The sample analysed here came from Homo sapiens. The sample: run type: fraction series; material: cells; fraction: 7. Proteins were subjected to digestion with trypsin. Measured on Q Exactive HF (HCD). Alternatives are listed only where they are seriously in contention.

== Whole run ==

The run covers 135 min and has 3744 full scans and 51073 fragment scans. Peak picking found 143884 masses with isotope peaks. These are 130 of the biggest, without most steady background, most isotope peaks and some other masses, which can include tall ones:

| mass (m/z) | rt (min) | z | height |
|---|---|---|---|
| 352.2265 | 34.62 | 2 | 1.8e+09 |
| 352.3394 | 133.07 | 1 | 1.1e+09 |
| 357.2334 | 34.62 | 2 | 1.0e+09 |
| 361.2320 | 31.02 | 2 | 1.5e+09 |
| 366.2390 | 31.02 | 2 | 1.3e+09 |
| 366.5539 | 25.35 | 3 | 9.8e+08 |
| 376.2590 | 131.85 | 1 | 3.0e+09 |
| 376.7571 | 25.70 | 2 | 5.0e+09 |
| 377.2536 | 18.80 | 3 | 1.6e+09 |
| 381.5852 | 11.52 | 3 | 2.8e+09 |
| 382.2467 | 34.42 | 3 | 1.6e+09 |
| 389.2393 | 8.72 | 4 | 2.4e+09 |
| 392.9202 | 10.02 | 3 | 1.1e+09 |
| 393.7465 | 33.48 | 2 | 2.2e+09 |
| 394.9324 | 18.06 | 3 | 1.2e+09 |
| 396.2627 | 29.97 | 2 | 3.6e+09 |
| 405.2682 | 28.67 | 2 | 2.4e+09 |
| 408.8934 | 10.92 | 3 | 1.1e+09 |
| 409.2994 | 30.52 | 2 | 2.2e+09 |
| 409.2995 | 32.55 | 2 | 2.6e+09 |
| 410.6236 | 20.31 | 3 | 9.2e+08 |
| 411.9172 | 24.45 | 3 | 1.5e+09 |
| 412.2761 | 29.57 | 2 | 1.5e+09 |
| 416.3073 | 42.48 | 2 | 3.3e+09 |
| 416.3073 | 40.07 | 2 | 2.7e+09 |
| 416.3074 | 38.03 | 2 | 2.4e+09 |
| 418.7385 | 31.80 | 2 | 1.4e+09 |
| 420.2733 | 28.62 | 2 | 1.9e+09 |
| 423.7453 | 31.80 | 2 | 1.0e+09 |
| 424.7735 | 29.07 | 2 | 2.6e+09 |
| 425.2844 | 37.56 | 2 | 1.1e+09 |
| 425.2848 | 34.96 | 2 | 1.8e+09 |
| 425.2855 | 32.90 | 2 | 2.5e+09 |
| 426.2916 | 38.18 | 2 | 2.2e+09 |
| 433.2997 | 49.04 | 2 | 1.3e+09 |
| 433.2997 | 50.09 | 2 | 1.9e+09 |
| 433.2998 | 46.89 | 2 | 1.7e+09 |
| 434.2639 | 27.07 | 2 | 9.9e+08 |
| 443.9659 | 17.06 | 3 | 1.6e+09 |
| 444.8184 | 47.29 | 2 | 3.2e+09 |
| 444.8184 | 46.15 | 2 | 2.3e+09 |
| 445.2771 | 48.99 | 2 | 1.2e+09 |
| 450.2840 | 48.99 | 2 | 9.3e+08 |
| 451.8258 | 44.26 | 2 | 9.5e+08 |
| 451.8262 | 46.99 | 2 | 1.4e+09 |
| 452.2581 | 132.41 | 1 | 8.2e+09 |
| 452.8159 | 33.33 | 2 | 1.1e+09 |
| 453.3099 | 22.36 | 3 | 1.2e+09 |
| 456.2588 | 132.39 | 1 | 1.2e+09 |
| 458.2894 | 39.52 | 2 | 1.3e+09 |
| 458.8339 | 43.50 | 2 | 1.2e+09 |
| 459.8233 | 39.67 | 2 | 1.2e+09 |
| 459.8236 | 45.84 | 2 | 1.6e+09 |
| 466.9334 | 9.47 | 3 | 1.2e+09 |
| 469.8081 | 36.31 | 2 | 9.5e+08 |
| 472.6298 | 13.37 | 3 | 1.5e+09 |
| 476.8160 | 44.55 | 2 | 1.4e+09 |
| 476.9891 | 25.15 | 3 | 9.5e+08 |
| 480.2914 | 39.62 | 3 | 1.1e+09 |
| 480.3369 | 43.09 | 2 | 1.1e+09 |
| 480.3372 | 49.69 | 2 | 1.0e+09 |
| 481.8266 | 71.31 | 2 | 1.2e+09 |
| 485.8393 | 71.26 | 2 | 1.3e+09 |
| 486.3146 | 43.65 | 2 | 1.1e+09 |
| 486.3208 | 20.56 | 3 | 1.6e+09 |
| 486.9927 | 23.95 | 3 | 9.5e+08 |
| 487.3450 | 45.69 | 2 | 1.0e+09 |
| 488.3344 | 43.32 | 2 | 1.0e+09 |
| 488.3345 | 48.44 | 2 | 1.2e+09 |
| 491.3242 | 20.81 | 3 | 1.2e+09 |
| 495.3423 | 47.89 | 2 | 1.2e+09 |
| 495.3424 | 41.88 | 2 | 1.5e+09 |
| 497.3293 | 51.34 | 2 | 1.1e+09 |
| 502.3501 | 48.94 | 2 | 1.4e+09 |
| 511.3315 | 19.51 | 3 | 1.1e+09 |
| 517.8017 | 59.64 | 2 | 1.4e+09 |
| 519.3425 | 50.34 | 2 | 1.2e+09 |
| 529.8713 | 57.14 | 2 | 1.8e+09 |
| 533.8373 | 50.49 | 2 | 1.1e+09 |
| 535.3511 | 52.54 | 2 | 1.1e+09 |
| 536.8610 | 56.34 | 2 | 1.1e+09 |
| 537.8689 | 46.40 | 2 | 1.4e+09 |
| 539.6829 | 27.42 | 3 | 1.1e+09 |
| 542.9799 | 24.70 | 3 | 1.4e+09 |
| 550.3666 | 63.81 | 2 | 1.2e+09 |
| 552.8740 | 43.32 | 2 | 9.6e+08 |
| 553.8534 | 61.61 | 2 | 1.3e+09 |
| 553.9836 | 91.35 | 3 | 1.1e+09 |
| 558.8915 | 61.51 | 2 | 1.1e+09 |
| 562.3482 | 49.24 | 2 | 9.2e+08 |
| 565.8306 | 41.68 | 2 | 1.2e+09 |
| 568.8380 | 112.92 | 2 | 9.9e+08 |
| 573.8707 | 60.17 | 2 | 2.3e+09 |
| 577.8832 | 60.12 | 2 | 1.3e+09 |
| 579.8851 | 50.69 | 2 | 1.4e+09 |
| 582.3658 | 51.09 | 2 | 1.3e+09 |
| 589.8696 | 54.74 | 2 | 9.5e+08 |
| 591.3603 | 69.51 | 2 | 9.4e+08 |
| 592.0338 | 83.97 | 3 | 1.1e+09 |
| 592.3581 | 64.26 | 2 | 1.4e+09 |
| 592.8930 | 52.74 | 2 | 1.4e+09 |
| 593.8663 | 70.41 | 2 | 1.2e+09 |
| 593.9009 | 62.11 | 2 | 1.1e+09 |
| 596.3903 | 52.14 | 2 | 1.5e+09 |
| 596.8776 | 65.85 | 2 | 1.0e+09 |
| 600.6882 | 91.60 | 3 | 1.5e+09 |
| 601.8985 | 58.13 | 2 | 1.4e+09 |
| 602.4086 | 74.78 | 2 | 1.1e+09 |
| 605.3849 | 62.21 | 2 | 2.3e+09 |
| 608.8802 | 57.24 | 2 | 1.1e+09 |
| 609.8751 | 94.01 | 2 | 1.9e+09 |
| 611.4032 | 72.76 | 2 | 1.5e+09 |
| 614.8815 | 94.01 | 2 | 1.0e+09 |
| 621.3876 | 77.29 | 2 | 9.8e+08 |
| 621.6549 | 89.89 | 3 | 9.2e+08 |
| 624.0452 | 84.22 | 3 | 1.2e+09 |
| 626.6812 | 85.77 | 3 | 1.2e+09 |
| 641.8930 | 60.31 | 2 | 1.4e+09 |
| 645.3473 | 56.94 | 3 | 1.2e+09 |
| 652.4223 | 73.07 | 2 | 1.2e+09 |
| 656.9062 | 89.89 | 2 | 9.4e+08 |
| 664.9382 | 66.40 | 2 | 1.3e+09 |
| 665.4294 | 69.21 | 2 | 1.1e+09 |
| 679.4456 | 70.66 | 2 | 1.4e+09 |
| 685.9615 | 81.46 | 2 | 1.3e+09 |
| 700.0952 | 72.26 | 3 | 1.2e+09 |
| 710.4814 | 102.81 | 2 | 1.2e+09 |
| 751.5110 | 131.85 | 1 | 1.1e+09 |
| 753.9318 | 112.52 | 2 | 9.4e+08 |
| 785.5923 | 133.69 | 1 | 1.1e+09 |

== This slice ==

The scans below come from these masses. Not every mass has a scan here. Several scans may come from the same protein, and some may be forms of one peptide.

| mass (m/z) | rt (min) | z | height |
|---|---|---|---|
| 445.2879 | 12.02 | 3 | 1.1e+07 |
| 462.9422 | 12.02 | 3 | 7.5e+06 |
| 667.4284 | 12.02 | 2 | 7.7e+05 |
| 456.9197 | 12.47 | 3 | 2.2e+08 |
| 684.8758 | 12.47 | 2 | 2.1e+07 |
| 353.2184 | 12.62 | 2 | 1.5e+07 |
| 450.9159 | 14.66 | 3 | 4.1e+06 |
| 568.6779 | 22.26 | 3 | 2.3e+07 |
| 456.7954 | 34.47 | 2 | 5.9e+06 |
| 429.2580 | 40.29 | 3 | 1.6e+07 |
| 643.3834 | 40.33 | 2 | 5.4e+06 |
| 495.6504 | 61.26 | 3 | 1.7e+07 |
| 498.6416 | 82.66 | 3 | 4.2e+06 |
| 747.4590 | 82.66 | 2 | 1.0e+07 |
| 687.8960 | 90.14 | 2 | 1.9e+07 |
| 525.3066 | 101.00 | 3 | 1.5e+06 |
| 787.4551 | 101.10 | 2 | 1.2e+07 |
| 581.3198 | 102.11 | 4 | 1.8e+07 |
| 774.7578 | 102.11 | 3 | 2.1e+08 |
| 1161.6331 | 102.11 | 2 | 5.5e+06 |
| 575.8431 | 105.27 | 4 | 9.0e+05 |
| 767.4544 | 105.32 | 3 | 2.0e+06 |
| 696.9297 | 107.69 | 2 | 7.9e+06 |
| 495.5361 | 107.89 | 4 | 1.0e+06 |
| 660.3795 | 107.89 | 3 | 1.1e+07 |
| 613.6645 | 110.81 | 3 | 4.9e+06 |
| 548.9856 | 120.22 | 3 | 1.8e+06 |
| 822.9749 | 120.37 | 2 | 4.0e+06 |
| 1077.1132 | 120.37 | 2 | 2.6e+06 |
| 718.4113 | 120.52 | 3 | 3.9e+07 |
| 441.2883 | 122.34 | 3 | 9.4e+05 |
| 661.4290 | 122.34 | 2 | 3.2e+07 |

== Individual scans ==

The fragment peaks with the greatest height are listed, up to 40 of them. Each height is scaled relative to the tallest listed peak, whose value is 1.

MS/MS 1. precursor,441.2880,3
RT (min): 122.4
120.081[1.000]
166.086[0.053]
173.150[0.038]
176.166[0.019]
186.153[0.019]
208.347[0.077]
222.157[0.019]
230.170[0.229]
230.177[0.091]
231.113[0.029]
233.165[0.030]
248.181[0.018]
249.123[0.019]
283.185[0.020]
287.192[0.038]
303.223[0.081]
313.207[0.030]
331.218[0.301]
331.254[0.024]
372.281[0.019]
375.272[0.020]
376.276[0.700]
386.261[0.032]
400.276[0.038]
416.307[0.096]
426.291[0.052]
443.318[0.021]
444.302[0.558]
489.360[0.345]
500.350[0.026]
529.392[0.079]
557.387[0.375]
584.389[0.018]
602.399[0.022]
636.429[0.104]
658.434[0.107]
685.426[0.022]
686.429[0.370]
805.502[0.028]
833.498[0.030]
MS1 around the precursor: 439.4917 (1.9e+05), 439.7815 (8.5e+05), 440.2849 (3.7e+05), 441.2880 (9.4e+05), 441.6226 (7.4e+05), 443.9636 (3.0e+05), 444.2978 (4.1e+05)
Plausible peptides:
* (+229.16)-TLLEFLK(+229.16) (0.99)
From: Translation initiation factor eIF2B subunit alpha (EIF2B1, Q14232)
Explained peaks: 120.081 (imm F), 230.170 (tag ion), 303.223 (a1), 331.218 (b1), 376.276 (y1), 416.307 (a2), 426.291 (b2-18), 444.302 (b2), 489.360 (y2), 529.392 (a3), 557.387 (b3), 636.429 (y3), 658.434 (a4), 686.429 (b4), 805.502 (a5), 833.498 (b5)

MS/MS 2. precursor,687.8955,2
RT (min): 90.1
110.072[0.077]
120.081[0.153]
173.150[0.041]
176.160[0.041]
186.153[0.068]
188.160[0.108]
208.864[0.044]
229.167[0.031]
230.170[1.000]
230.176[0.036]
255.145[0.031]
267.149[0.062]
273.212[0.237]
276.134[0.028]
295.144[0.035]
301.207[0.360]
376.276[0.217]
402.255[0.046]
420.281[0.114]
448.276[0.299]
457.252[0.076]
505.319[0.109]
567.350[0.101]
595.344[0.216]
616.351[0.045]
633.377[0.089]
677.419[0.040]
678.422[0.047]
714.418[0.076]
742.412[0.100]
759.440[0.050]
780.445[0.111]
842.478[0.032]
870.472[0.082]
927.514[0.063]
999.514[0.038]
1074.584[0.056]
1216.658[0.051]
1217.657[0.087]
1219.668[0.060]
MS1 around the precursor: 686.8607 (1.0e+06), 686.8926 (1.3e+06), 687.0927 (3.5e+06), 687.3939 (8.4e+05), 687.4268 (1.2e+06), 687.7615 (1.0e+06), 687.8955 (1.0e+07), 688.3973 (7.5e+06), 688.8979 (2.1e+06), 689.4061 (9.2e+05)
Plausible peptides:
* (+229.16)-AFFFQEK(+229.16) (0.99)
From: Pleckstrin homology domain-containing family A member 7 (PLEKHA7, Q6IQ23)
Explained peaks: 120.081 (imm F), 230.170 (tag ion), 267.149 (int FF-28), 273.212 (a1), 276.134 (int FQ), 295.144 (int FF), 301.207 (b1), 376.276 (y1), 420.281 (a2), 448.276 (b2), 505.319 (y2), 567.350 (a3), 595.344 (b3), 616.351 (y3-17), 633.377 (y3), 714.418 (a4), 742.412 (b4), 780.445 (y4), 842.478 (a5), 870.472 (b5), 927.514 (y5), 999.514 (b6), 1074.584 (y6)

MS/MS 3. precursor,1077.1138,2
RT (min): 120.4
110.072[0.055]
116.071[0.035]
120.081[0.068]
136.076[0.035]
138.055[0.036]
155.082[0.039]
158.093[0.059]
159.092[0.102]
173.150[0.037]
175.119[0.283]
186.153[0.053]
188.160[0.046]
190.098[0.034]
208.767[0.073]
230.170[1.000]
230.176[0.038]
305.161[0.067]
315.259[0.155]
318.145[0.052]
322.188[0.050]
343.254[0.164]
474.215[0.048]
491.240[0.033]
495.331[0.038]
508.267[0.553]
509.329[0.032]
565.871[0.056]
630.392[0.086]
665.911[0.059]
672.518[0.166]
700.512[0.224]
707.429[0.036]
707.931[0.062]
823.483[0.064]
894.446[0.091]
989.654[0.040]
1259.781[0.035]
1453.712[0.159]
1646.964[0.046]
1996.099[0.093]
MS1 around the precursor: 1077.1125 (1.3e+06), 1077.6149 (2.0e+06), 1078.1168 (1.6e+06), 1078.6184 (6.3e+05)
Plausible peptides:
* (+229.16)-LK(+229.16)PGYLEATVDWFR (0.99)
From: Inorganic pyrophosphatase (PPA1, Q15181)
Explained peaks: 120.081 (imm F), 136.076 (imm Y), 155.082 (int PG), 158.093 (y1-17), 159.092 (imm W), 175.119 (y1), 230.170 (tag ion), 305.161 (y2-17), 315.259 (a1), 318.145 (int PGY), 322.188 (y2), 343.254 (b1), 491.240 (y3-17), 508.267 (y3), 630.392 (b7^2), 665.911 (b8^2), 672.518 (a2), 700.512 (b2), 707.429 (b9-18^2), 823.483 (b11^2), 894.446 (y7), 1259.781 (b7), 1453.712 (y12)

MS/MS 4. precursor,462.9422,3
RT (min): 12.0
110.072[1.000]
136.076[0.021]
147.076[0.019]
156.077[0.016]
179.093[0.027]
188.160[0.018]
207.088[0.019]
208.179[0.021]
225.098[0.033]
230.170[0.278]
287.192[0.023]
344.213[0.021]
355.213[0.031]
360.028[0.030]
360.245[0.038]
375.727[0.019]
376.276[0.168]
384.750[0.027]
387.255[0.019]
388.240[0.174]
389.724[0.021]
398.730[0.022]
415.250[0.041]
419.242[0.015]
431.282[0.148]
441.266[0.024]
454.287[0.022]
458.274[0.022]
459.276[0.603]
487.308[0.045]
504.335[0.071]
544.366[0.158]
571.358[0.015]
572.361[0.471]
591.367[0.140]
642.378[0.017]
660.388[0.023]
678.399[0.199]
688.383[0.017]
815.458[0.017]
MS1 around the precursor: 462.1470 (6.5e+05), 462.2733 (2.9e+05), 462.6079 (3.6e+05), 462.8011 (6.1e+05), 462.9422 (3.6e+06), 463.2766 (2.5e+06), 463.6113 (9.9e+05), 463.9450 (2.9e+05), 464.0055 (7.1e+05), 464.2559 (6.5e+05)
Plausible peptides:
* (+229.16)-GTALHSSQK(+229.16) (0.99)
From: Serine/threonine-protein kinase 25 (STK25, O00506)
Explained peaks: 110.072 (imm H), 207.088 (int HS-18), 225.098 (int HS), 230.170 (tag ion), 287.192 (b1), 355.213 (b5^2), 360.245 (a2), 376.276 (y1), 388.240 (b2), 389.724 (b6-18^2), 398.730 (b6^2), 431.282 (a3), 441.266 (b3-18), 459.276 (b3), 487.308 (y2-17), 504.335 (y2), 544.366 (a4), 572.361 (b4), 591.367 (y3), 660.388 (y4-18), 678.399 (y4), 815.458 (y5)

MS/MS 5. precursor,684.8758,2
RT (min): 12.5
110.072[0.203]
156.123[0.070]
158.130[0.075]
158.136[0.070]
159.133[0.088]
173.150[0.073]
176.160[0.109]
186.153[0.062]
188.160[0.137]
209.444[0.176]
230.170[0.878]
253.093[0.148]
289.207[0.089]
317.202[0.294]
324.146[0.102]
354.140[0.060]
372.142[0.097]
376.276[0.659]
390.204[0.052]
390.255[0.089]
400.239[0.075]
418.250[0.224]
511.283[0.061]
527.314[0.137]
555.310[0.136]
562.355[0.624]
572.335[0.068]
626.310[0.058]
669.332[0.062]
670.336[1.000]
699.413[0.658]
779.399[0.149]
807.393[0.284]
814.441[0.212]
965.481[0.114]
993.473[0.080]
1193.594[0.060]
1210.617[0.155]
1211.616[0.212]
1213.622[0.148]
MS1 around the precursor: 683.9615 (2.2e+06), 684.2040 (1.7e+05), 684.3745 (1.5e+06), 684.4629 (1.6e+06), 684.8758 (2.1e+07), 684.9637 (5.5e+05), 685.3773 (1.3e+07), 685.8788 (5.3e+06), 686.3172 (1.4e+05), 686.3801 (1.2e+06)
Plausible peptides:
* (+229.16)-STHDHWK(+229.16) (0.99)
From: Inorganic pyrophosphatase (PPA1, Q15181)
Explained peaks: 110.072 (imm H), 230.170 (tag ion), 253.093 (int HD), 289.207 (a1), 317.202 (b1), 324.146 (int HW), 354.140 (int THD), 376.276 (y1), 390.255 (a2), 400.239 (b2-18), 418.250 (b2), 527.314 (a3), 555.310 (b3), 562.355 (y2), 670.336 (b4), 699.413 (y3), 779.399 (a5), 807.393 (b5), 814.441 (y4), 965.481 (a6), 993.473 (b6)

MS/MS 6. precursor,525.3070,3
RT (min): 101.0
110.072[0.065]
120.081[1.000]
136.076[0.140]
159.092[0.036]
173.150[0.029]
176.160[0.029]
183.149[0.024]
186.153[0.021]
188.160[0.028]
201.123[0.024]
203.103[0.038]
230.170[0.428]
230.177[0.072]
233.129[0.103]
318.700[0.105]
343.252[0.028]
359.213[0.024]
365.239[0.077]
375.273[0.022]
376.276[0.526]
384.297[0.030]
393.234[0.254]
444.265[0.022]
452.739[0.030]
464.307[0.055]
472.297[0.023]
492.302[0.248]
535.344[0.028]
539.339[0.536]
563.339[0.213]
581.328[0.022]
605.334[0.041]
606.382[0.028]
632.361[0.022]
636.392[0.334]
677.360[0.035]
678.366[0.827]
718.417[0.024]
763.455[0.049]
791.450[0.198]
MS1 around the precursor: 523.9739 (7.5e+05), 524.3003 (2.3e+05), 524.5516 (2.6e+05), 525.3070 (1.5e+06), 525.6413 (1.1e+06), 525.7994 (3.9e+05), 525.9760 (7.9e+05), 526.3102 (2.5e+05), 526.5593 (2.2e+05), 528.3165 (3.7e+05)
Plausible peptides:
* (+229.16)-YVAN(+0.98)LFPYK(+229.16) (0.50)
* (+229.16)-YVAN(+0.98)IFPYK(+229.16) (0.50)
I/L variants: identical fragment masses.
From: Inorganic pyrophosphatase (PPA1, Q15181) (or a close relative)
Explained peaks (top candidate): 120.081 (imm F), 136.076 (imm Y), 230.170 (tag ion), 318.700 (y3^2), 365.239 (a1), 376.276 (y1), 393.234 (b1), 464.307 (a2), 492.302 (b2), 535.344 (a3), 539.339 (y2), 563.339 (b3), 636.392 (y3), 678.366 (b4), 763.455 (a5), 791.450 (b5)

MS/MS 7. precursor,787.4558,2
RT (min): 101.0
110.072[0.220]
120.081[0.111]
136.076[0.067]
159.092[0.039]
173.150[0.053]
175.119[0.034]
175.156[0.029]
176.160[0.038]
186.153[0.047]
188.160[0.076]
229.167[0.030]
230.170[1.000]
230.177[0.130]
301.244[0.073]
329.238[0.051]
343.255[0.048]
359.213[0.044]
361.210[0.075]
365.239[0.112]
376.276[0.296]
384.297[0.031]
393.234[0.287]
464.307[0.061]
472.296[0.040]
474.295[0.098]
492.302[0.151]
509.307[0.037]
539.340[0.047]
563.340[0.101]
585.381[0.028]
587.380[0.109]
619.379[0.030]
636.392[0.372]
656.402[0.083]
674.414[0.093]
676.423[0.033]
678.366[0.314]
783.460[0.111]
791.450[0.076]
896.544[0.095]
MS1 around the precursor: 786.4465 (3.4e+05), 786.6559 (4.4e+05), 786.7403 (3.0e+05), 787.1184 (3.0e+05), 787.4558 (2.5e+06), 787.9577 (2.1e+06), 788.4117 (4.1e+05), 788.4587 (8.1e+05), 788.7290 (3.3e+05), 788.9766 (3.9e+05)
Plausible peptides:
* (+229.16)-YVAN(+0.98)LFPYK(+229.16) (0.50)
* (+229.16)-YVAN(+0.98)IFPYK(+229.16) (0.50)
I/L variants: identical fragment masses.
From: Inorganic pyrophosphatase (PPA1, Q15181) (or a close relative)
Explained peaks (top candidate): 120.081 (imm F), 136.076 (imm Y), 230.170 (tag ion), 365.239 (a1), 376.276 (y1), 393.234 (b1), 464.307 (a2), 474.295 (b2-18), 492.302 (b2), 539.340 (y2), 563.340 (b3), 636.392 (y3), 678.366 (b4), 783.460 (y4), 791.450 (b5), 896.544 (y5)

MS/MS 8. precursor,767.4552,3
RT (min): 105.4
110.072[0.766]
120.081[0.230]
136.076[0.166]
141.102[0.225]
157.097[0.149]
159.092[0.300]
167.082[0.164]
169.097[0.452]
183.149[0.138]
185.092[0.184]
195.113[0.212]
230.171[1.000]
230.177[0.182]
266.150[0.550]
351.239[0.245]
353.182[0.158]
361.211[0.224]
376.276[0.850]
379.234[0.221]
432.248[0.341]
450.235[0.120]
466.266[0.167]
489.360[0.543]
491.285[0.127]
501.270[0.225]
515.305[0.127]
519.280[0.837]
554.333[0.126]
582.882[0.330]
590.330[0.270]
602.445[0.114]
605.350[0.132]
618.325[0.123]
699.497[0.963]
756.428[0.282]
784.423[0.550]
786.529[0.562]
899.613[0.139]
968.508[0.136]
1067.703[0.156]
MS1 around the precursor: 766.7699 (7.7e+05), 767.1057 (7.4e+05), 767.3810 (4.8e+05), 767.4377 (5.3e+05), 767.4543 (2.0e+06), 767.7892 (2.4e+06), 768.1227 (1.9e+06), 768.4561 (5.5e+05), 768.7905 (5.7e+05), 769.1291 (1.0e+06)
Plausible peptides:
* (+229.16)-MASPPAPSPAPPAISPIIK(+229.16) (0.99)
From: Cdc42 effector protein 1 (CDC42EP1, Q00587)
Explained peaks: 141.102 (int PA-28), 157.097 (int SP-28), 167.082 (int SP-18), 169.097 (int PA), 185.092 (int SP), 195.113 (int PP), 230.171 (tag ion), 266.150 (int PPA), 353.182 (int ASPP), 361.211 (b1), 376.276 (y1), 379.234 (int PPAI), 432.248 (b2), 450.235 (int PPAPS), 466.266 (int PPAIS), 489.360 (y2), 491.285 (a3), 501.270 (b3-18), 519.280 (b3), 582.882 (y9^2), 602.445 (y3), 699.497 (y4), 756.428 (a6), 784.423 (b6), 786.529 (y5), 899.613 (y6), 968.508 (b8), 1067.703 (y8)

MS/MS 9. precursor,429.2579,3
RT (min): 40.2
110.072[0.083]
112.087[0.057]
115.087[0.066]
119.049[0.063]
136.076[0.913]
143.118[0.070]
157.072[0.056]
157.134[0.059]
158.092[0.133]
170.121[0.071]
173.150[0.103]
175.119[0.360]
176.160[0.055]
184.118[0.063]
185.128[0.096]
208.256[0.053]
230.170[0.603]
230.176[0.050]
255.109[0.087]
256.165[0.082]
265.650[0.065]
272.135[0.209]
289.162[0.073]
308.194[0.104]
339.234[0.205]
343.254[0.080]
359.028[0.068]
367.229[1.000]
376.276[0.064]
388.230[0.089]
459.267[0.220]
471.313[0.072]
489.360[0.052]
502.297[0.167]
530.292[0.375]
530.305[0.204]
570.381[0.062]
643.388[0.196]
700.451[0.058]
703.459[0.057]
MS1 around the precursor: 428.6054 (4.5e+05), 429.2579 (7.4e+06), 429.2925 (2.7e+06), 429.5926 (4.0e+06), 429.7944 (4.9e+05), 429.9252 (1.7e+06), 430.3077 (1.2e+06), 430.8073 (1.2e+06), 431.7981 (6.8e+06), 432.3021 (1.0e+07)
Plausible peptides:
* (+229.16)-HYLLAAVNR (0.99)
From: Tetratricopeptide repeat protein 9C (TTC9C, Q8N5M4)
Explained peaks: 110.072 (imm H), 112.087 (imm R-17), 136.076 (imm Y), 157.134 (int LA-28), 158.092 (y1-17), 175.119 (y1), 184.118 (b1^2), 185.128 (int LA), 230.170 (tag ion), 256.165 (int LAA), 265.650 (b2^2), 272.135 (y2-17), 289.162 (y2), 339.234 (a1), 367.229 (b1), 388.230 (y3), 459.267 (y4), 502.297 (a2), 530.292 (b2), 530.305 (y5)

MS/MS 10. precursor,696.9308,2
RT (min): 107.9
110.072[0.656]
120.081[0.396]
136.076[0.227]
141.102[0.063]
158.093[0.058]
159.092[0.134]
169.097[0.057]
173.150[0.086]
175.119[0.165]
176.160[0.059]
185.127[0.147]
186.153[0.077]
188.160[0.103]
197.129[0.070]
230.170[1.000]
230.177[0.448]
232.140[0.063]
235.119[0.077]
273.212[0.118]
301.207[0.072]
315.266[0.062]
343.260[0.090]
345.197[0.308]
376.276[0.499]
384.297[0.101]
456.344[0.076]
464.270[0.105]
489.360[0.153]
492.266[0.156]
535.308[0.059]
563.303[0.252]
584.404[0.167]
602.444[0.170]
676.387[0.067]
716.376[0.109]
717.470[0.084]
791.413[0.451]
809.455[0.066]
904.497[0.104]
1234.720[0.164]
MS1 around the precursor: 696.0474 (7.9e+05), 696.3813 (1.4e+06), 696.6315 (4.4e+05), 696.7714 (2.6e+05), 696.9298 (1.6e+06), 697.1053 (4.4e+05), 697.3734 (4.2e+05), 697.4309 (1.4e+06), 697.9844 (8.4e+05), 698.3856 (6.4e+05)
Plausible peptides:
* (+229.16)-DFAIDIIK(+229.16) (0.99)
From: Inorganic pyrophosphatase (PPA1, Q15181)
Explained peaks: 120.081 (imm F), 230.170 (tag ion), 345.197 (b1), 376.276 (y1), 464.270 (a2), 489.360 (y2), 492.266 (b2), 535.308 (a3), 563.303 (b3), 602.444 (y3), 676.387 (b4), 717.470 (y4), 791.413 (b5), 904.497 (b6)

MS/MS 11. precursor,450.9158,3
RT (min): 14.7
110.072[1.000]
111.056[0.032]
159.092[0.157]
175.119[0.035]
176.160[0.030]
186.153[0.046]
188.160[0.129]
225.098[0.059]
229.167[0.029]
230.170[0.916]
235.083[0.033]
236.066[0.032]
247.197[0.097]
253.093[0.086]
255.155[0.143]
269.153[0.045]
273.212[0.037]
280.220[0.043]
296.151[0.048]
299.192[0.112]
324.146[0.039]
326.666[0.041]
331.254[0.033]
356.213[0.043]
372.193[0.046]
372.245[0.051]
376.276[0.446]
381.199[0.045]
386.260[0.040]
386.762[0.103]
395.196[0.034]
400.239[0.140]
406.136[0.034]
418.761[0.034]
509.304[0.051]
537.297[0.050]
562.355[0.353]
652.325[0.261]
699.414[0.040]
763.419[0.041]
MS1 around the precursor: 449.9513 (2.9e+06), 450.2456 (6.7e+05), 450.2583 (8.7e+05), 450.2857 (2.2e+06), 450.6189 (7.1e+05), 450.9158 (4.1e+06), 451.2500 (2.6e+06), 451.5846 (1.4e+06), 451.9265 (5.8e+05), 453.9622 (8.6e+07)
Relative to scan 5, this peptide measures about 18.01 Da lighter. Shared peaks include that scan's y1, y2 and y3. Shifted by that mass: that scan's b1 to 299.192, b2 to 400.239, b3 to 537.297, b4 to 652.325.
Plausible peptides:
* (+229.16)-S(-18.01)THDHWK(+229.16) (0.85)
* (+229.16)-ST(-18.01)HDHWK(+229.16) (0.05)
The site of the modification is ambiguous.
From: Inorganic pyrophosphatase (PPA1, Q15181)
Explained peaks (top candidate): 110.072 (imm H), 159.092 (imm W), 225.098 (int HD-28), 230.170 (tag ion), 253.093 (int HD), 269.153 (b3^2), 296.151 (int HW-28), 299.192 (b1), 324.146 (int HW), 326.666 (b4^2), 372.245 (a2), 376.276 (y1), 395.196 (b5^2), 400.239 (b2), 509.304 (a3), 537.297 (b3), 562.355 (y2), 652.325 (b4), 699.414 (y3)

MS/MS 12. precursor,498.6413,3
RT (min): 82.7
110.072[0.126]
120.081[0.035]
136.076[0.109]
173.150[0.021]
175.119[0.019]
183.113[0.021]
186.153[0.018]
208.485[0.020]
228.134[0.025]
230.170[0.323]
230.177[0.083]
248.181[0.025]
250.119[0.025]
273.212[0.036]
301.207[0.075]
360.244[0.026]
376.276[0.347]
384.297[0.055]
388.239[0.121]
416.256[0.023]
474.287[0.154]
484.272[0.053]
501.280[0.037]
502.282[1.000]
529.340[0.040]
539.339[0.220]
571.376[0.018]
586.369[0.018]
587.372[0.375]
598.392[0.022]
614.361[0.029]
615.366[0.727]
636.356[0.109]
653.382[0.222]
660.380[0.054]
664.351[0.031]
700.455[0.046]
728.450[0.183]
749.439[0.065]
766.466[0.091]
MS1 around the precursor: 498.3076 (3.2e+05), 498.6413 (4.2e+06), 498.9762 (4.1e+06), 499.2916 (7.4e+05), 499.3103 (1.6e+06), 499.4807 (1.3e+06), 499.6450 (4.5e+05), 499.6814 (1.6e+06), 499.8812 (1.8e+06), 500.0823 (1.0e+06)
Plausible peptides:
* (+229.16)-ASNLLLNYK(+229.16) (0.99)
From: Serine/threonine-protein kinase VRK1 (VRK1, Q99986)
Explained peaks: 136.076 (imm Y), 228.134 (int NL), 230.170 (tag ion), 273.212 (a1), 301.207 (b1), 360.244 (a2), 376.276 (y1), 388.239 (b2), 474.287 (a3), 484.272 (b3-18), 502.282 (b3), 539.339 (y2), 587.372 (a4), 615.366 (b4), 636.356 (y3-17), 653.382 (y3), 700.455 (a5), 728.450 (b5), 749.439 (y4-17), 766.466 (y4)

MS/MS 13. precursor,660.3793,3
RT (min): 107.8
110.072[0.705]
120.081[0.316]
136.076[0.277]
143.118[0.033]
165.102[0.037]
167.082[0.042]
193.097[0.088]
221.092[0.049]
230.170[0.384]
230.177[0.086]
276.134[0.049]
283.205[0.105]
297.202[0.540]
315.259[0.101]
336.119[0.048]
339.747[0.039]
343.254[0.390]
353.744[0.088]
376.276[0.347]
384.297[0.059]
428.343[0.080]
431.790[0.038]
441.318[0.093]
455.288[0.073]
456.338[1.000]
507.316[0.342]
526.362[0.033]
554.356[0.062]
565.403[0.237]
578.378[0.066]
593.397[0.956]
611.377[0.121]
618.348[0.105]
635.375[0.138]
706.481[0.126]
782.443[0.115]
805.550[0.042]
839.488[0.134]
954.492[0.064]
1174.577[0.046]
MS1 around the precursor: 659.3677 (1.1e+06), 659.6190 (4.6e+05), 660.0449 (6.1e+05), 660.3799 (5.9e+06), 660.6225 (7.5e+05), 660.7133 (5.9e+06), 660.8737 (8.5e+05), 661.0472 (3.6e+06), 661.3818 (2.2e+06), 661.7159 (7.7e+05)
Plausible peptides:
* (+229.16)-LLHIVGYGDFQMK(+229.16) (0.99)
From: Pre-rRNA-processing protein TSR1 homolog (TSR1, Q2NL82)
Explained peaks: 110.072 (imm H), 120.081 (imm F), 136.076 (imm Y), 193.097 (int GY-28), 221.092 (int GY), 230.170 (tag ion), 276.134 (int FQ), 297.202 (b3^2), 315.259 (a1), 336.119 (int YGD), 343.254 (b1), 353.744 (b4^2), 376.276 (y1), 428.343 (a2), 431.790 (b6^2), 456.338 (b2), 507.316 (y2), 565.403 (a3), 593.397 (b3), 618.348 (y3-17), 635.375 (y3), 706.481 (b4), 782.443 (y4), 805.550 (b5), 954.492 (y6), 1174.577 (y8)

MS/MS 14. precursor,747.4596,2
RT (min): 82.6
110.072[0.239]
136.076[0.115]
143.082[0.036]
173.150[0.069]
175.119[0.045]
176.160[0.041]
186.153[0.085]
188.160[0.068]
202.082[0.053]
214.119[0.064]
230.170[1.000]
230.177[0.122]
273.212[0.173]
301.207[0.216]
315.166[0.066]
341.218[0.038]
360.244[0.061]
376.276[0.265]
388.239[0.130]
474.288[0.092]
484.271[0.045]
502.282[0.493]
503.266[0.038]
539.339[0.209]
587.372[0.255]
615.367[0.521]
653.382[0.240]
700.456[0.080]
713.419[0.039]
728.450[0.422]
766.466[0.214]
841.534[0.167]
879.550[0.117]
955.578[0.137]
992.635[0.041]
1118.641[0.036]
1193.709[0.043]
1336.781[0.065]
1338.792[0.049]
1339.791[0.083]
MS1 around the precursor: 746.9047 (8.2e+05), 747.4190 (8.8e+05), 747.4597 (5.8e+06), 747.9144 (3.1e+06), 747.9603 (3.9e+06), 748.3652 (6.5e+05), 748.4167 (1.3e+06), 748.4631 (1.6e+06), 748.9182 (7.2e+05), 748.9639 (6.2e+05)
Same neutral mass as scan 12, at another charge and at about the same time. Recurring here: that scan's b2, b3, b4, b5, y1, y2, y3 and y4.
Plausible peptides:
* (+229.16)-ASNLLLNYK(+229.16) (0.99)
From: Serine/threonine-protein kinase VRK1 (VRK1, Q99986)
Explained peaks: 136.076 (imm Y), 202.082 (int SN), 230.170 (tag ion), 273.212 (a1), 301.207 (b1), 315.166 (int SNL), 341.218 (int NLL), 360.244 (a2), 376.276 (y1), 388.239 (b2), 474.288 (a3), 484.271 (b3-18), 502.282 (b3), 539.339 (y2), 587.372 (a4), 615.367 (b4), 653.382 (y3), 700.456 (a5), 728.450 (b5), 766.466 (y4), 841.534 (b6), 879.550 (y5), 955.578 (b7), 992.635 (y6), 1118.641 (b8), 1193.709 (y8)

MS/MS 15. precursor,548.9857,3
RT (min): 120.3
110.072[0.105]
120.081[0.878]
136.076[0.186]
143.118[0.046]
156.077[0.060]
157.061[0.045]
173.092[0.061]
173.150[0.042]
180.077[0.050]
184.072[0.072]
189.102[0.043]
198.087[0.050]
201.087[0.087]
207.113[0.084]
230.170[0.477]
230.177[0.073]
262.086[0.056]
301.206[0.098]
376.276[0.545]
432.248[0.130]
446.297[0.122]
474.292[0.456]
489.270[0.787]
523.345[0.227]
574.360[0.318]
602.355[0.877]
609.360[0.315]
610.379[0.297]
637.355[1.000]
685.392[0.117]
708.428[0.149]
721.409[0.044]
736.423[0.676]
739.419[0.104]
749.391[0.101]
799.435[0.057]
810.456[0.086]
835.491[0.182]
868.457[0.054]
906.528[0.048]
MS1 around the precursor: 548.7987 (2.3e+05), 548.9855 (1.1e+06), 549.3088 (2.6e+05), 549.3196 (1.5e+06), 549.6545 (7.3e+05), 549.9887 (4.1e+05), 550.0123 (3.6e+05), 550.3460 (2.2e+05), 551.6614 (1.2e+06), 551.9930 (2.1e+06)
Plausible peptides:
* (+229.16)-PFYVVAESFK(+229.16) (0.99)
From: Translation initiation factor eIF2B subunit alpha (EIF2B1, Q14232)
Explained peaks: 120.081 (imm F), 136.076 (imm Y), 173.092 (int AE-28), 201.087 (int AE), 230.170 (tag ion), 376.276 (y1), 446.297 (a2), 474.292 (b2), 523.345 (y2), 609.360 (a3), 610.379 (y3), 637.355 (b3), 708.428 (a4), 721.409 (y4-18), 736.423 (b4), 739.419 (y4), 810.456 (y5), 835.491 (b5), 906.528 (b6)

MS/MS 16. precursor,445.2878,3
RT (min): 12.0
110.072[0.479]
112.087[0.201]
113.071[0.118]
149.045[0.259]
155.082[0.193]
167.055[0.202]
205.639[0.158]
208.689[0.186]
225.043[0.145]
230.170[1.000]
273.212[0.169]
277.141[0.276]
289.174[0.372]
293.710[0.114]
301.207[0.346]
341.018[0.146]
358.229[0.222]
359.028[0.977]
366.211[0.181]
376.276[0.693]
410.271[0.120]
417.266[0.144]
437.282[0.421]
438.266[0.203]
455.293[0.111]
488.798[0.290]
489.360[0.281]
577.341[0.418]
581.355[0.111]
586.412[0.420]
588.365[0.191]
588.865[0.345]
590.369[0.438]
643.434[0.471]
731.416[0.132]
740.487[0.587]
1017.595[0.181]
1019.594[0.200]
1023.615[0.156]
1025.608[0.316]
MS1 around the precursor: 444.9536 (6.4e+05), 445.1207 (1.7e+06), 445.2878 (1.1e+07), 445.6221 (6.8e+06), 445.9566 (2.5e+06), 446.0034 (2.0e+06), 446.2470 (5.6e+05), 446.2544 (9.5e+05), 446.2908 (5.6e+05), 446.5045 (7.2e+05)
Plausible peptides:
* (+229.16)-AHRPGPLK(+229.16) (0.99)
From: Pre-rRNA-processing protein TSR1 homolog (TSR1, Q2NL82)
Explained peaks: 110.072 (imm H), 112.087 (imm R-17), 155.082 (int PG), 230.170 (tag ion), 273.212 (a1), 289.174 (b3-17^2), 293.710 (y3^2), 301.207 (b1), 366.211 (b5-17^2), 376.276 (y1), 410.271 (a2), 438.266 (b2), 489.360 (y2), 577.341 (b3-17), 586.412 (y3), 643.434 (y4), 731.416 (b5-17), 740.487 (y5)

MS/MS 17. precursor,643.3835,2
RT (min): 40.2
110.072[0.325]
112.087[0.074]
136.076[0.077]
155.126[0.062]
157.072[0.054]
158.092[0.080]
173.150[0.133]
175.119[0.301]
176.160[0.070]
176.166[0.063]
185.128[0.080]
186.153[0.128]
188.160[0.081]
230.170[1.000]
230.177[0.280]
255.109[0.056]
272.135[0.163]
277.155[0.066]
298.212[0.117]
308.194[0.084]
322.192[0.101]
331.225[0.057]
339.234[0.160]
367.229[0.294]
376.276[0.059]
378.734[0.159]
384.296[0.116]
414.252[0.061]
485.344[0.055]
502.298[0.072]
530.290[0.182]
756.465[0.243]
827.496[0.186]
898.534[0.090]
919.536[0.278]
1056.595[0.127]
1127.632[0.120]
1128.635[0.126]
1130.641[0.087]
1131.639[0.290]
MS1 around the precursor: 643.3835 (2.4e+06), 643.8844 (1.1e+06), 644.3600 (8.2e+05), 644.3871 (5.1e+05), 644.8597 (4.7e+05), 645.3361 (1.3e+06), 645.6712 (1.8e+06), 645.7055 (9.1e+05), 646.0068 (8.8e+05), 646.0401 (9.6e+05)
Same neutral mass as scan 9, at another charge and at about the same time. Shared peaks include scan 9's b1, b2 and y1.
Plausible peptides:
* (+229.16)-HYLLAAVNR (0.99)
From: Tetratricopeptide repeat protein 9C (TTC9C, Q8N5M4)
Explained peaks: 110.072 (imm H), 112.087 (imm R-17), 136.076 (imm Y), 158.092 (y1-17), 175.119 (y1), 185.128 (int LA), 230.170 (tag ion), 272.135 (y2-17), 277.155 (int YL), 298.212 (int LLA), 339.234 (a1), 367.229 (b1), 378.734 (b4^2), 414.252 (b5^2), 502.298 (a2), 530.290 (b2), 756.465 (b4), 827.496 (b5), 898.534 (b6), 919.536 (y8)

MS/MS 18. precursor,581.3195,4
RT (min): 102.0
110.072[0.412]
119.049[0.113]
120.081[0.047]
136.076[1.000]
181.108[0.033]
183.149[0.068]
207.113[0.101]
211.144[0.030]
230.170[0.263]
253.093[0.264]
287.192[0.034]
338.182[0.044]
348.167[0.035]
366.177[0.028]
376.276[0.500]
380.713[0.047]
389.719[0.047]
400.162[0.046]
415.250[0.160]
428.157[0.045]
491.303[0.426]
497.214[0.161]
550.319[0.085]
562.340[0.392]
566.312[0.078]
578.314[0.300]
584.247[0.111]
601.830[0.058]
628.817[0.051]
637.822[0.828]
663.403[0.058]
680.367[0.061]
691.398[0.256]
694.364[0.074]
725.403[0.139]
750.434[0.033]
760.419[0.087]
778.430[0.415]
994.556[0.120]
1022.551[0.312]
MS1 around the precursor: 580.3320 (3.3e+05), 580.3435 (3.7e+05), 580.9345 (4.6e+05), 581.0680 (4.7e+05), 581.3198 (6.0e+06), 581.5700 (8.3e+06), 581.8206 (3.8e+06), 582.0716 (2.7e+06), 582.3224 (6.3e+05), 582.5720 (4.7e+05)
Plausible peptides:
* (+229.16)-GQYISPFHDIPIYADK(+229.16) (0.99)
From: Inorganic pyrophosphatase (PPA1, Q15181)
Explained peaks: 110.072 (imm H), 120.081 (imm F), 136.076 (imm Y), 183.149 (int IP-28), 211.144 (int IP), 230.170 (tag ion), 253.093 (int HD), 287.192 (b1), 366.177 (int HDI), 376.276 (y1), 400.162 (int FHD), 415.250 (b2), 491.303 (y2), 497.214 (int PFHD), 550.319 (a3), 562.340 (y3), 578.314 (b3), 628.817 (b9-18^2), 637.822 (b9^2), 663.403 (a4), 691.398 (b4), 694.364 (b10^2), 725.403 (y4), 750.434 (a5), 760.419 (b5-18), 778.430 (b5), 994.556 (a7), 1022.551 (b7)

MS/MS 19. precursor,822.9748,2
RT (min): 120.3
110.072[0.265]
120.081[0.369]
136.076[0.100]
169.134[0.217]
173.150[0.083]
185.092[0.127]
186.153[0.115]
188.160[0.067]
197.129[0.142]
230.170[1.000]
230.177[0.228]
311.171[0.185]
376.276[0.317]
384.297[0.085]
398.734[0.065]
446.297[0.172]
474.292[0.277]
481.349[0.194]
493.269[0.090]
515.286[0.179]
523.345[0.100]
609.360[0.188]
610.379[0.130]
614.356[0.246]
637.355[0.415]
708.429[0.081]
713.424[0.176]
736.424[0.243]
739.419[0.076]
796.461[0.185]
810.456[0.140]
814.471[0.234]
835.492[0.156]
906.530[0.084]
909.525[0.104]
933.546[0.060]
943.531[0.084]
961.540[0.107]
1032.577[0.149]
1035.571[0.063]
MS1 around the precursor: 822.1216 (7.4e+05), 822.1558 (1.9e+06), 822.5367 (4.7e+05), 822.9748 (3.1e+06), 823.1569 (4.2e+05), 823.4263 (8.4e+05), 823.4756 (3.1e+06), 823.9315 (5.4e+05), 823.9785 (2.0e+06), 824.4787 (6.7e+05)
The same neutral mass as scan 15, at another charge and at about the same time. Recurring here: scan 15's b4, b5, b6, y1, y2, y3, y4 and y5.
Plausible peptides:
* (+229.16)-PFYVVAESFK(+229.16) (0.99)
From: Translation initiation factor eIF2B subunit alpha (EIF2B1, Q14232)
Explained peaks: 120.081 (imm F), 136.076 (imm Y), 230.170 (tag ion), 376.276 (y1), 446.297 (a2), 474.292 (b2), 523.345 (y2), 609.360 (a3), 610.379 (y3), 637.355 (b3), 708.429 (a4), 736.424 (b4), 739.419 (y4), 810.456 (y5), 835.492 (b5), 906.530 (b6), 909.525 (y6), 1035.571 (b7)

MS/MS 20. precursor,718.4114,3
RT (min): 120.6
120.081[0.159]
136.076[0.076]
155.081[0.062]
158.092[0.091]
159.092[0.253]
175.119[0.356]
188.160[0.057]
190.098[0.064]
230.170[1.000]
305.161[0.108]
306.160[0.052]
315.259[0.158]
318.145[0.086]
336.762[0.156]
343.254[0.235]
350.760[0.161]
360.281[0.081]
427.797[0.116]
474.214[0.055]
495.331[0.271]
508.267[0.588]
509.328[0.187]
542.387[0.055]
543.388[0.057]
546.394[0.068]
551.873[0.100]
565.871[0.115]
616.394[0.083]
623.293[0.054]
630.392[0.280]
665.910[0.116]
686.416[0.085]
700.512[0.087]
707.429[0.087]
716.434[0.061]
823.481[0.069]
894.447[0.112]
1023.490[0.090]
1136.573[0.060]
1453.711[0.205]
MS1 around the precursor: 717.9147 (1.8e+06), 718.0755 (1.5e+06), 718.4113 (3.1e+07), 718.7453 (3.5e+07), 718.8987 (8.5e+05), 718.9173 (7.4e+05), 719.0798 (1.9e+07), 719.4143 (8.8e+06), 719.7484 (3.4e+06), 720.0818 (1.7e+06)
Same neutral mass as scan 3, at another charge and at about the same time. The peaks in common include scan 3's b2, b7^2, b8^2, b11^2, y1, y3, y7 and y12.
Plausible peptides:
* (+229.16)-LK(+229.16)PGYLEATVDWFR (0.99)
From: Inorganic pyrophosphatase (PPA1, Q15181)
Explained peaks: 120.081 (imm F), 136.076 (imm Y), 155.081 (int PG), 158.092 (y1-17), 159.092 (imm W), 175.119 (y1), 230.170 (tag ion), 305.161 (y2-17), 315.259 (a1), 318.145 (int PGY), 343.254 (b1), 350.760 (b2^2), 427.797 (b4^2), 508.267 (y3), 509.328 (b5^2), 565.871 (b6^2), 623.293 (y4), 630.392 (b7^2), 665.910 (b8^2), 700.512 (b2), 707.429 (b9-18^2), 716.434 (b9^2), 823.481 (b11^2), 894.447 (y7), 1023.490 (y8), 1136.573 (y9), 1453.711 (y12)

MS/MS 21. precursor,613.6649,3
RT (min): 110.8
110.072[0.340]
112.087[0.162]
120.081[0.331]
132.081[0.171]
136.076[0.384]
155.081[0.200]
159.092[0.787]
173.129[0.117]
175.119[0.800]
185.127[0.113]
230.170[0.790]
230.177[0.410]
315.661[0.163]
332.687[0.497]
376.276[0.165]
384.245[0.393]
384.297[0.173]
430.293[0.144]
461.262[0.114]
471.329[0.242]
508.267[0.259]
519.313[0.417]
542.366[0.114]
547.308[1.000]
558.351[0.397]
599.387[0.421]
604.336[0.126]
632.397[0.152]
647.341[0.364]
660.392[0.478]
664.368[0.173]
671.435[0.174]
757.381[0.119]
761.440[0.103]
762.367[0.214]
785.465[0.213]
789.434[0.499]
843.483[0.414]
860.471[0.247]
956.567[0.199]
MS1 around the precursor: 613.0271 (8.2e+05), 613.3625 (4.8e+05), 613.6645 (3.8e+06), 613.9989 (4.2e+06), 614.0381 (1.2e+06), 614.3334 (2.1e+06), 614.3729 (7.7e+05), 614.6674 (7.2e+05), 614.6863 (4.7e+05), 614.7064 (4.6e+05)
Plausible peptides:
* (+229.16)-PGYLEATVDWFRR (0.99)
From: Inorganic pyrophosphatase (PPA1, Q15181)
Explained peaks: 112.087 (imm R-17), 120.081 (imm F), 136.076 (imm Y), 159.092 (imm W), 175.119 (y1), 230.170 (tag ion), 332.687 (y4^2), 384.245 (b2), 461.262 (y3-17), 519.313 (a3), 547.308 (b3), 632.397 (a4), 647.341 (y4-17), 660.392 (b4), 664.368 (y4), 761.440 (a5), 762.367 (y5-17), 789.434 (b5), 860.471 (b6)

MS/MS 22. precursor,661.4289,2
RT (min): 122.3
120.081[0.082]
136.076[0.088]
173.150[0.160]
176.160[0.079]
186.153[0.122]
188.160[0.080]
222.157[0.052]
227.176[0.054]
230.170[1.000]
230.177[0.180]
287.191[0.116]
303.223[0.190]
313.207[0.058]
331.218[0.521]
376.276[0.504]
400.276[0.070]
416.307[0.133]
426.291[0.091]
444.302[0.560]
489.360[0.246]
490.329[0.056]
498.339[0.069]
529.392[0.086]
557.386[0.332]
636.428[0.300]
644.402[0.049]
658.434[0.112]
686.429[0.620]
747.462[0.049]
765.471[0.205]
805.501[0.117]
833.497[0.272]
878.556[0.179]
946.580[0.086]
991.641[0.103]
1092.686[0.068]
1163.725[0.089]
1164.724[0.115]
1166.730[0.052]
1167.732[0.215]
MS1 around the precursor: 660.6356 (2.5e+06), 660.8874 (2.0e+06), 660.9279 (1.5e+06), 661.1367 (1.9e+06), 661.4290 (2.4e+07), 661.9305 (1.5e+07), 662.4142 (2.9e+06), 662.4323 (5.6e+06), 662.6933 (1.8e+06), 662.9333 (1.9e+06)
Same neutral mass as scan 1, in a different charge state and at about the same time. Recurring here: that scan's b1, b2, b3, b4, b5, y1, y2 and y3.
Plausible peptides:
* (+229.16)-TLLEFLK(+229.16) (0.99)
From: Translation initiation factor eIF2B subunit alpha (EIF2B1, Q14232)
Explained peaks: 120.081 (imm F), 227.176 (int LL), 230.170 (tag ion), 303.223 (a1), 331.218 (b1), 376.276 (y1), 416.307 (a2), 426.291 (b2-18), 444.302 (b2), 489.360 (y2), 529.392 (a3), 557.386 (b3), 636.428 (y3), 658.434 (a4), 686.429 (b4), 747.462 (y4-18), 765.471 (y4), 805.501 (a5), 833.497 (b5), 878.556 (y5), 946.580 (b6), 991.641 (y6)

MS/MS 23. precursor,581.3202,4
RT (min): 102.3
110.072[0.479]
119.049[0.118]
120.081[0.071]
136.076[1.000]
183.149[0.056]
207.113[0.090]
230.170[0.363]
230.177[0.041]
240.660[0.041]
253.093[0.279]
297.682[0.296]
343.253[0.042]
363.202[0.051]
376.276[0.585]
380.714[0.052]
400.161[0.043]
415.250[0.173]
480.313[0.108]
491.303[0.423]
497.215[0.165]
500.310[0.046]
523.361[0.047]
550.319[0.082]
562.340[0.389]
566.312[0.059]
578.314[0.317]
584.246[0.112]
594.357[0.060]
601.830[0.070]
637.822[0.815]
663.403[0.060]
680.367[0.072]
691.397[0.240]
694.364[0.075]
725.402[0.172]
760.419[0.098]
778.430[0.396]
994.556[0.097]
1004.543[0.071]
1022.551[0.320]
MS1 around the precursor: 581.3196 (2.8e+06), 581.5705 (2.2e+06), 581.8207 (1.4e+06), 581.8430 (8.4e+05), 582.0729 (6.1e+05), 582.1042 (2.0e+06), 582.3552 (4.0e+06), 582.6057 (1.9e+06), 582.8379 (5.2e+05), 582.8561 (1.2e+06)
The same precursor as scan 18 and at about the same time. Recurring here: that scan's b5, b7, b9^2, b10^2, y1, y2, y3 and y4.
Plausible peptides:
* (+229.16)-GQYISPFHDIPIYADK(+229.16) (0.99)
From: Inorganic pyrophosphatase (PPA1, Q15181)
Explained peaks: 110.072 (imm H), 120.081 (imm F), 136.076 (imm Y), 230.170 (tag ion), 253.093 (int HD), 363.202 (y4^2), 376.276 (y1), 400.161 (int FHD), 415.250 (b2), 491.303 (y2), 497.215 (int PFHD), 550.319 (a3), 562.340 (y3), 578.314 (b3), 637.822 (b9^2), 663.403 (a4), 691.397 (b4), 694.364 (b10^2), 725.402 (y4), 760.419 (b5-18), 778.430 (b5), 994.556 (a7), 1004.543 (b7-18), 1022.551 (b7)

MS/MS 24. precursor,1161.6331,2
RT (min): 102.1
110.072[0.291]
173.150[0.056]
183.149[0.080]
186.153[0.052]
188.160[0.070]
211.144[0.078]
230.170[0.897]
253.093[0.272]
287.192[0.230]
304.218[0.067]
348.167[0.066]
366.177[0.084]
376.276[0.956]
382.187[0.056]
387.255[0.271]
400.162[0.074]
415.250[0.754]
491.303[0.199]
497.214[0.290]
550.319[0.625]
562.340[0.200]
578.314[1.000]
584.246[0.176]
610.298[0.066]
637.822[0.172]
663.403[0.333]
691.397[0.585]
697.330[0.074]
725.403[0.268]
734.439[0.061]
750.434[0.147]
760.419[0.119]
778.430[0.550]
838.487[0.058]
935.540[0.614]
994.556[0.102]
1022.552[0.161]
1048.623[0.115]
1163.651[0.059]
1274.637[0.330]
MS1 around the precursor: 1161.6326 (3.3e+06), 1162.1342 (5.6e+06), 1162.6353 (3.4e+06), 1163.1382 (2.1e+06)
The same neutral mass as scan 23, at another charge and at about the same time. Shared peaks include that scan's b4, b5, b7, b9^2, y1, y2, y3 and y4.
Plausible peptides:
* (+229.16)-GQYISPFHDIPIYADK(+229.16) (0.99)
From: Inorganic pyrophosphatase (PPA1, Q15181)
Explained peaks: 110.072 (imm H), 183.149 (int IP-28), 211.144 (int IP), 230.170 (tag ion), 253.093 (int HD), 287.192 (b1), 366.177 (int HDI), 376.276 (y1), 382.187 (int PFH), 387.255 (a2), 400.162 (int FHD), 415.250 (b2), 491.303 (y2), 497.214 (int PFHD), 550.319 (a3), 562.340 (y3), 578.314 (b3), 610.298 (int PFHDI), 637.822 (b9^2), 663.403 (a4), 691.397 (b4), 725.403 (y4), 750.434 (a5), 760.419 (b5-18), 778.430 (b5), 838.487 (y5), 935.540 (y6), 994.556 (a7), 1022.552 (b7), 1048.623 (y7), 1163.651 (y8), 1274.637 (b9)

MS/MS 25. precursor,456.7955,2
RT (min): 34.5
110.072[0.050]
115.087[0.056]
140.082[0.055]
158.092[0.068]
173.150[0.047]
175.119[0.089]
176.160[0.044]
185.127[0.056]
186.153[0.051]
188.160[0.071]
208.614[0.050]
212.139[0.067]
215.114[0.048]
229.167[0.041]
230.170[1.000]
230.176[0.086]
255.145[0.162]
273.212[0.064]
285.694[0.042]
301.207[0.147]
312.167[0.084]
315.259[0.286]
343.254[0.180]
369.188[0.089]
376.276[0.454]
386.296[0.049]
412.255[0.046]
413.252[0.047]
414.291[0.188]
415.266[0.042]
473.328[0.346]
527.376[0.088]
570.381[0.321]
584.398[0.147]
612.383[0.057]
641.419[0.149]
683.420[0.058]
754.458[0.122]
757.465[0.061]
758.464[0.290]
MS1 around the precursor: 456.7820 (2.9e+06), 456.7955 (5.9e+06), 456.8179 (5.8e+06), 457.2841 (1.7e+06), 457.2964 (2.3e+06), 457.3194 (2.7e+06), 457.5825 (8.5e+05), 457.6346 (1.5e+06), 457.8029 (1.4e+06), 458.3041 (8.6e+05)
Plausible peptides:
* (+229.16)-ALLGGPR (0.99)
From: Protein arginine N-methyltransferase 7 (PRMT7, Q9NVM4) (or a close relative)
Explained peaks: 158.092 (y1-17), 175.119 (y1), 230.170 (tag ion), 255.145 (y2-17), 273.212 (a1), 301.207 (b1), 312.167 (y3-17), 369.188 (y4-17), 386.296 (a2), 414.291 (b2), 527.376 (b3), 584.398 (b4), 612.383 (y6), 641.419 (b5)

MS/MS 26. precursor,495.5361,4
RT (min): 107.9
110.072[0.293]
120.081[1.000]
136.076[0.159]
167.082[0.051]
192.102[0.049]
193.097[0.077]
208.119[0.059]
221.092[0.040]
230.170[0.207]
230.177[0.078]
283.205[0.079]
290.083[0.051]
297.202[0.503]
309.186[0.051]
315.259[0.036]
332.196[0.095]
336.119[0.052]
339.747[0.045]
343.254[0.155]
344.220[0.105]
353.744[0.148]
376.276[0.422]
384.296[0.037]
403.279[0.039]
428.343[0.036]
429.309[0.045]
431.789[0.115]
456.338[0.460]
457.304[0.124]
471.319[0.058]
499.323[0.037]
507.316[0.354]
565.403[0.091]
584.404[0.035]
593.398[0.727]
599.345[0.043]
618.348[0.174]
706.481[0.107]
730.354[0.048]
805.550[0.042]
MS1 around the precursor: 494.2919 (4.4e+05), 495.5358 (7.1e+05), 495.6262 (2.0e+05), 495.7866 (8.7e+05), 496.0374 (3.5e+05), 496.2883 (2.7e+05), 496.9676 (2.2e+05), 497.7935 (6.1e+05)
Same neutral mass as scan 13, at another charge and at about the same time. Shared peaks include scan 13's b3, b3^2, b4, b4^2, b5, b6^2, y1 and y2.
Plausible peptides:
* (+229.16)-LLHIVGYGDFQMK(+229.16) (0.99)
From: Pre-rRNA-processing protein TSR1 homolog (TSR1, Q2NL82)
Explained peaks: 110.072 (imm H), 120.081 (imm F), 136.076 (imm Y), 193.097 (int GY-28), 221.092 (int GY), 230.170 (tag ion), 297.202 (b3^2), 315.259 (a1), 336.119 (int YGD), 343.254 (b1), 353.744 (b4^2), 376.276 (y1), 403.279 (b5^2), 428.343 (a2), 431.789 (b6^2), 456.338 (b2), 507.316 (y2), 565.403 (a3), 593.398 (b3), 599.345 (b9^2), 618.348 (y3-17), 706.481 (b4), 805.550 (b5)

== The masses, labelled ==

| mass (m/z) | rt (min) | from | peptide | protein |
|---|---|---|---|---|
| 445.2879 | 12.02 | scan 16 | (+229.16)-AHRPGPLK(+229.16) | TSR1 |
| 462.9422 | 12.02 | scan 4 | (+229.16)-GTALHSSQK(+229.16) | STK25 |
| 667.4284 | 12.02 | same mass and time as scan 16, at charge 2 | (+229.16)-AHRPGPLK(+229.16) | TSR1 |
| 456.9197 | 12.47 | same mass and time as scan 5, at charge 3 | (+229.16)-STHDHWK(+229.16) | PPA1 |
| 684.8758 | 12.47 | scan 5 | (+229.16)-STHDHWK(+229.16) | PPA1 |
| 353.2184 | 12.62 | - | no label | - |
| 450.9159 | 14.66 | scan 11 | (+229.16)-S(-18.01)THDHWK(+229.16) (site uncertain) | PPA1 |
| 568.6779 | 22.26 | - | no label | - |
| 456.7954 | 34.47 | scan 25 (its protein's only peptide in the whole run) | (+229.16)-ALLGGPR | PRMT7 (or a close relative) (rests on one peptide) |
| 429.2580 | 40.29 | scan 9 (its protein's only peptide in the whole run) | (+229.16)-HYLLAAVNR | TTC9C (rests on one peptide) |
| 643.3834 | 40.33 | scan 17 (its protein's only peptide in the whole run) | (+229.16)-HYLLAAVNR | TTC9C (rests on one peptide) |
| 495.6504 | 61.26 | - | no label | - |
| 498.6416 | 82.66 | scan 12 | (+229.16)-ASNLLLNYK(+229.16) | VRK1 |
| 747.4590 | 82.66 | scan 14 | (+229.16)-ASNLLLNYK(+229.16) | VRK1 |
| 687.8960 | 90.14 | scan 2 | (+229.16)-AFFFQEK(+229.16) | PLEKHA7 |
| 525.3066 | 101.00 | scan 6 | (+229.16)-YVAN(+0.98)LFPYK(+229.16) (I or L uncertain) | PPA1 (or a close relative) |
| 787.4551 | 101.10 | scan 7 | (+229.16)-YVAN(+0.98)LFPYK(+229.16) (I or L uncertain) | PPA1 (or a close relative) |
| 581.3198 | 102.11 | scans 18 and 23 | (+229.16)-GQYISPFHDIPIYADK(+229.16) | PPA1 |
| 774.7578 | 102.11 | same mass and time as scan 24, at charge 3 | (+229.16)-GQYISPFHDIPIYADK(+229.16) | PPA1 |
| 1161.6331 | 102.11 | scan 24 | (+229.16)-GQYISPFHDIPIYADK(+229.16) | PPA1 |
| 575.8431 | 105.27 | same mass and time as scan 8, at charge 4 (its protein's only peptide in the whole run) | (+229.16)-MASPPAPSPAPPAISPIIK(+229.16) | CDC42EP1 (rests on one peptide) |
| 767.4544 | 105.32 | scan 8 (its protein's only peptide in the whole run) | (+229.16)-MASPPAPSPAPPAISPIIK(+229.16) | CDC42EP1 (rests on one peptide) |
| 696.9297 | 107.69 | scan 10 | (+229.16)-DFAIDIIK(+229.16) | PPA1 |
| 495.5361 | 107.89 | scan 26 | (+229.16)-LLHIVGYGDFQMK(+229.16) | TSR1 |
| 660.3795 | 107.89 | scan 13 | (+229.16)-LLHIVGYGDFQMK(+229.16) | TSR1 |
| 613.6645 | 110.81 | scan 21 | (+229.16)-PGYLEATVDWFRR | PPA1 |
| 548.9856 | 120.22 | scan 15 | (+229.16)-PFYVVAESFK(+229.16) | EIF2B1 |
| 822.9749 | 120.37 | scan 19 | (+229.16)-PFYVVAESFK(+229.16) | EIF2B1 |
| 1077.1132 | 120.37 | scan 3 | (+229.16)-LK(+229.16)PGYLEATVDWFR | PPA1 |
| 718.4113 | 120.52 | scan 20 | (+229.16)-LK(+229.16)PGYLEATVDWFR | PPA1 |
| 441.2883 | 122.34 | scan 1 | (+229.16)-TLLEFLK(+229.16) | EIF2B1 |
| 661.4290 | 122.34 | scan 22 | (+229.16)-TLLEFLK(+229.16) | EIF2B1 |

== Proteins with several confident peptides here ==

- Scans 1, 15, 19 and 22: 2 peptides of Translation initiation factor eIF2B subunit alpha (EIF2B1, Q14232). These scans cover residues 29-35 and 225-234 of its 305 residues.
- Scans 3, 5, 6, 7, 10, 11, 18, 20, 21, 23 and 24: 6 peptides of Inorganic pyrophosphatase (PPA1, Q15181). These scans cover residues 26-41, 80-88, 178-192 and 214-228 of its 289 residues. 1 of the peptides could also come from a close relative.
- Scans 13, 16 and 26: 2 peptides of Pre-rRNA-processing protein TSR1 homolog (TSR1, Q2NL82). These scans cover residues 3-10 and 288-300 of its 804 residues.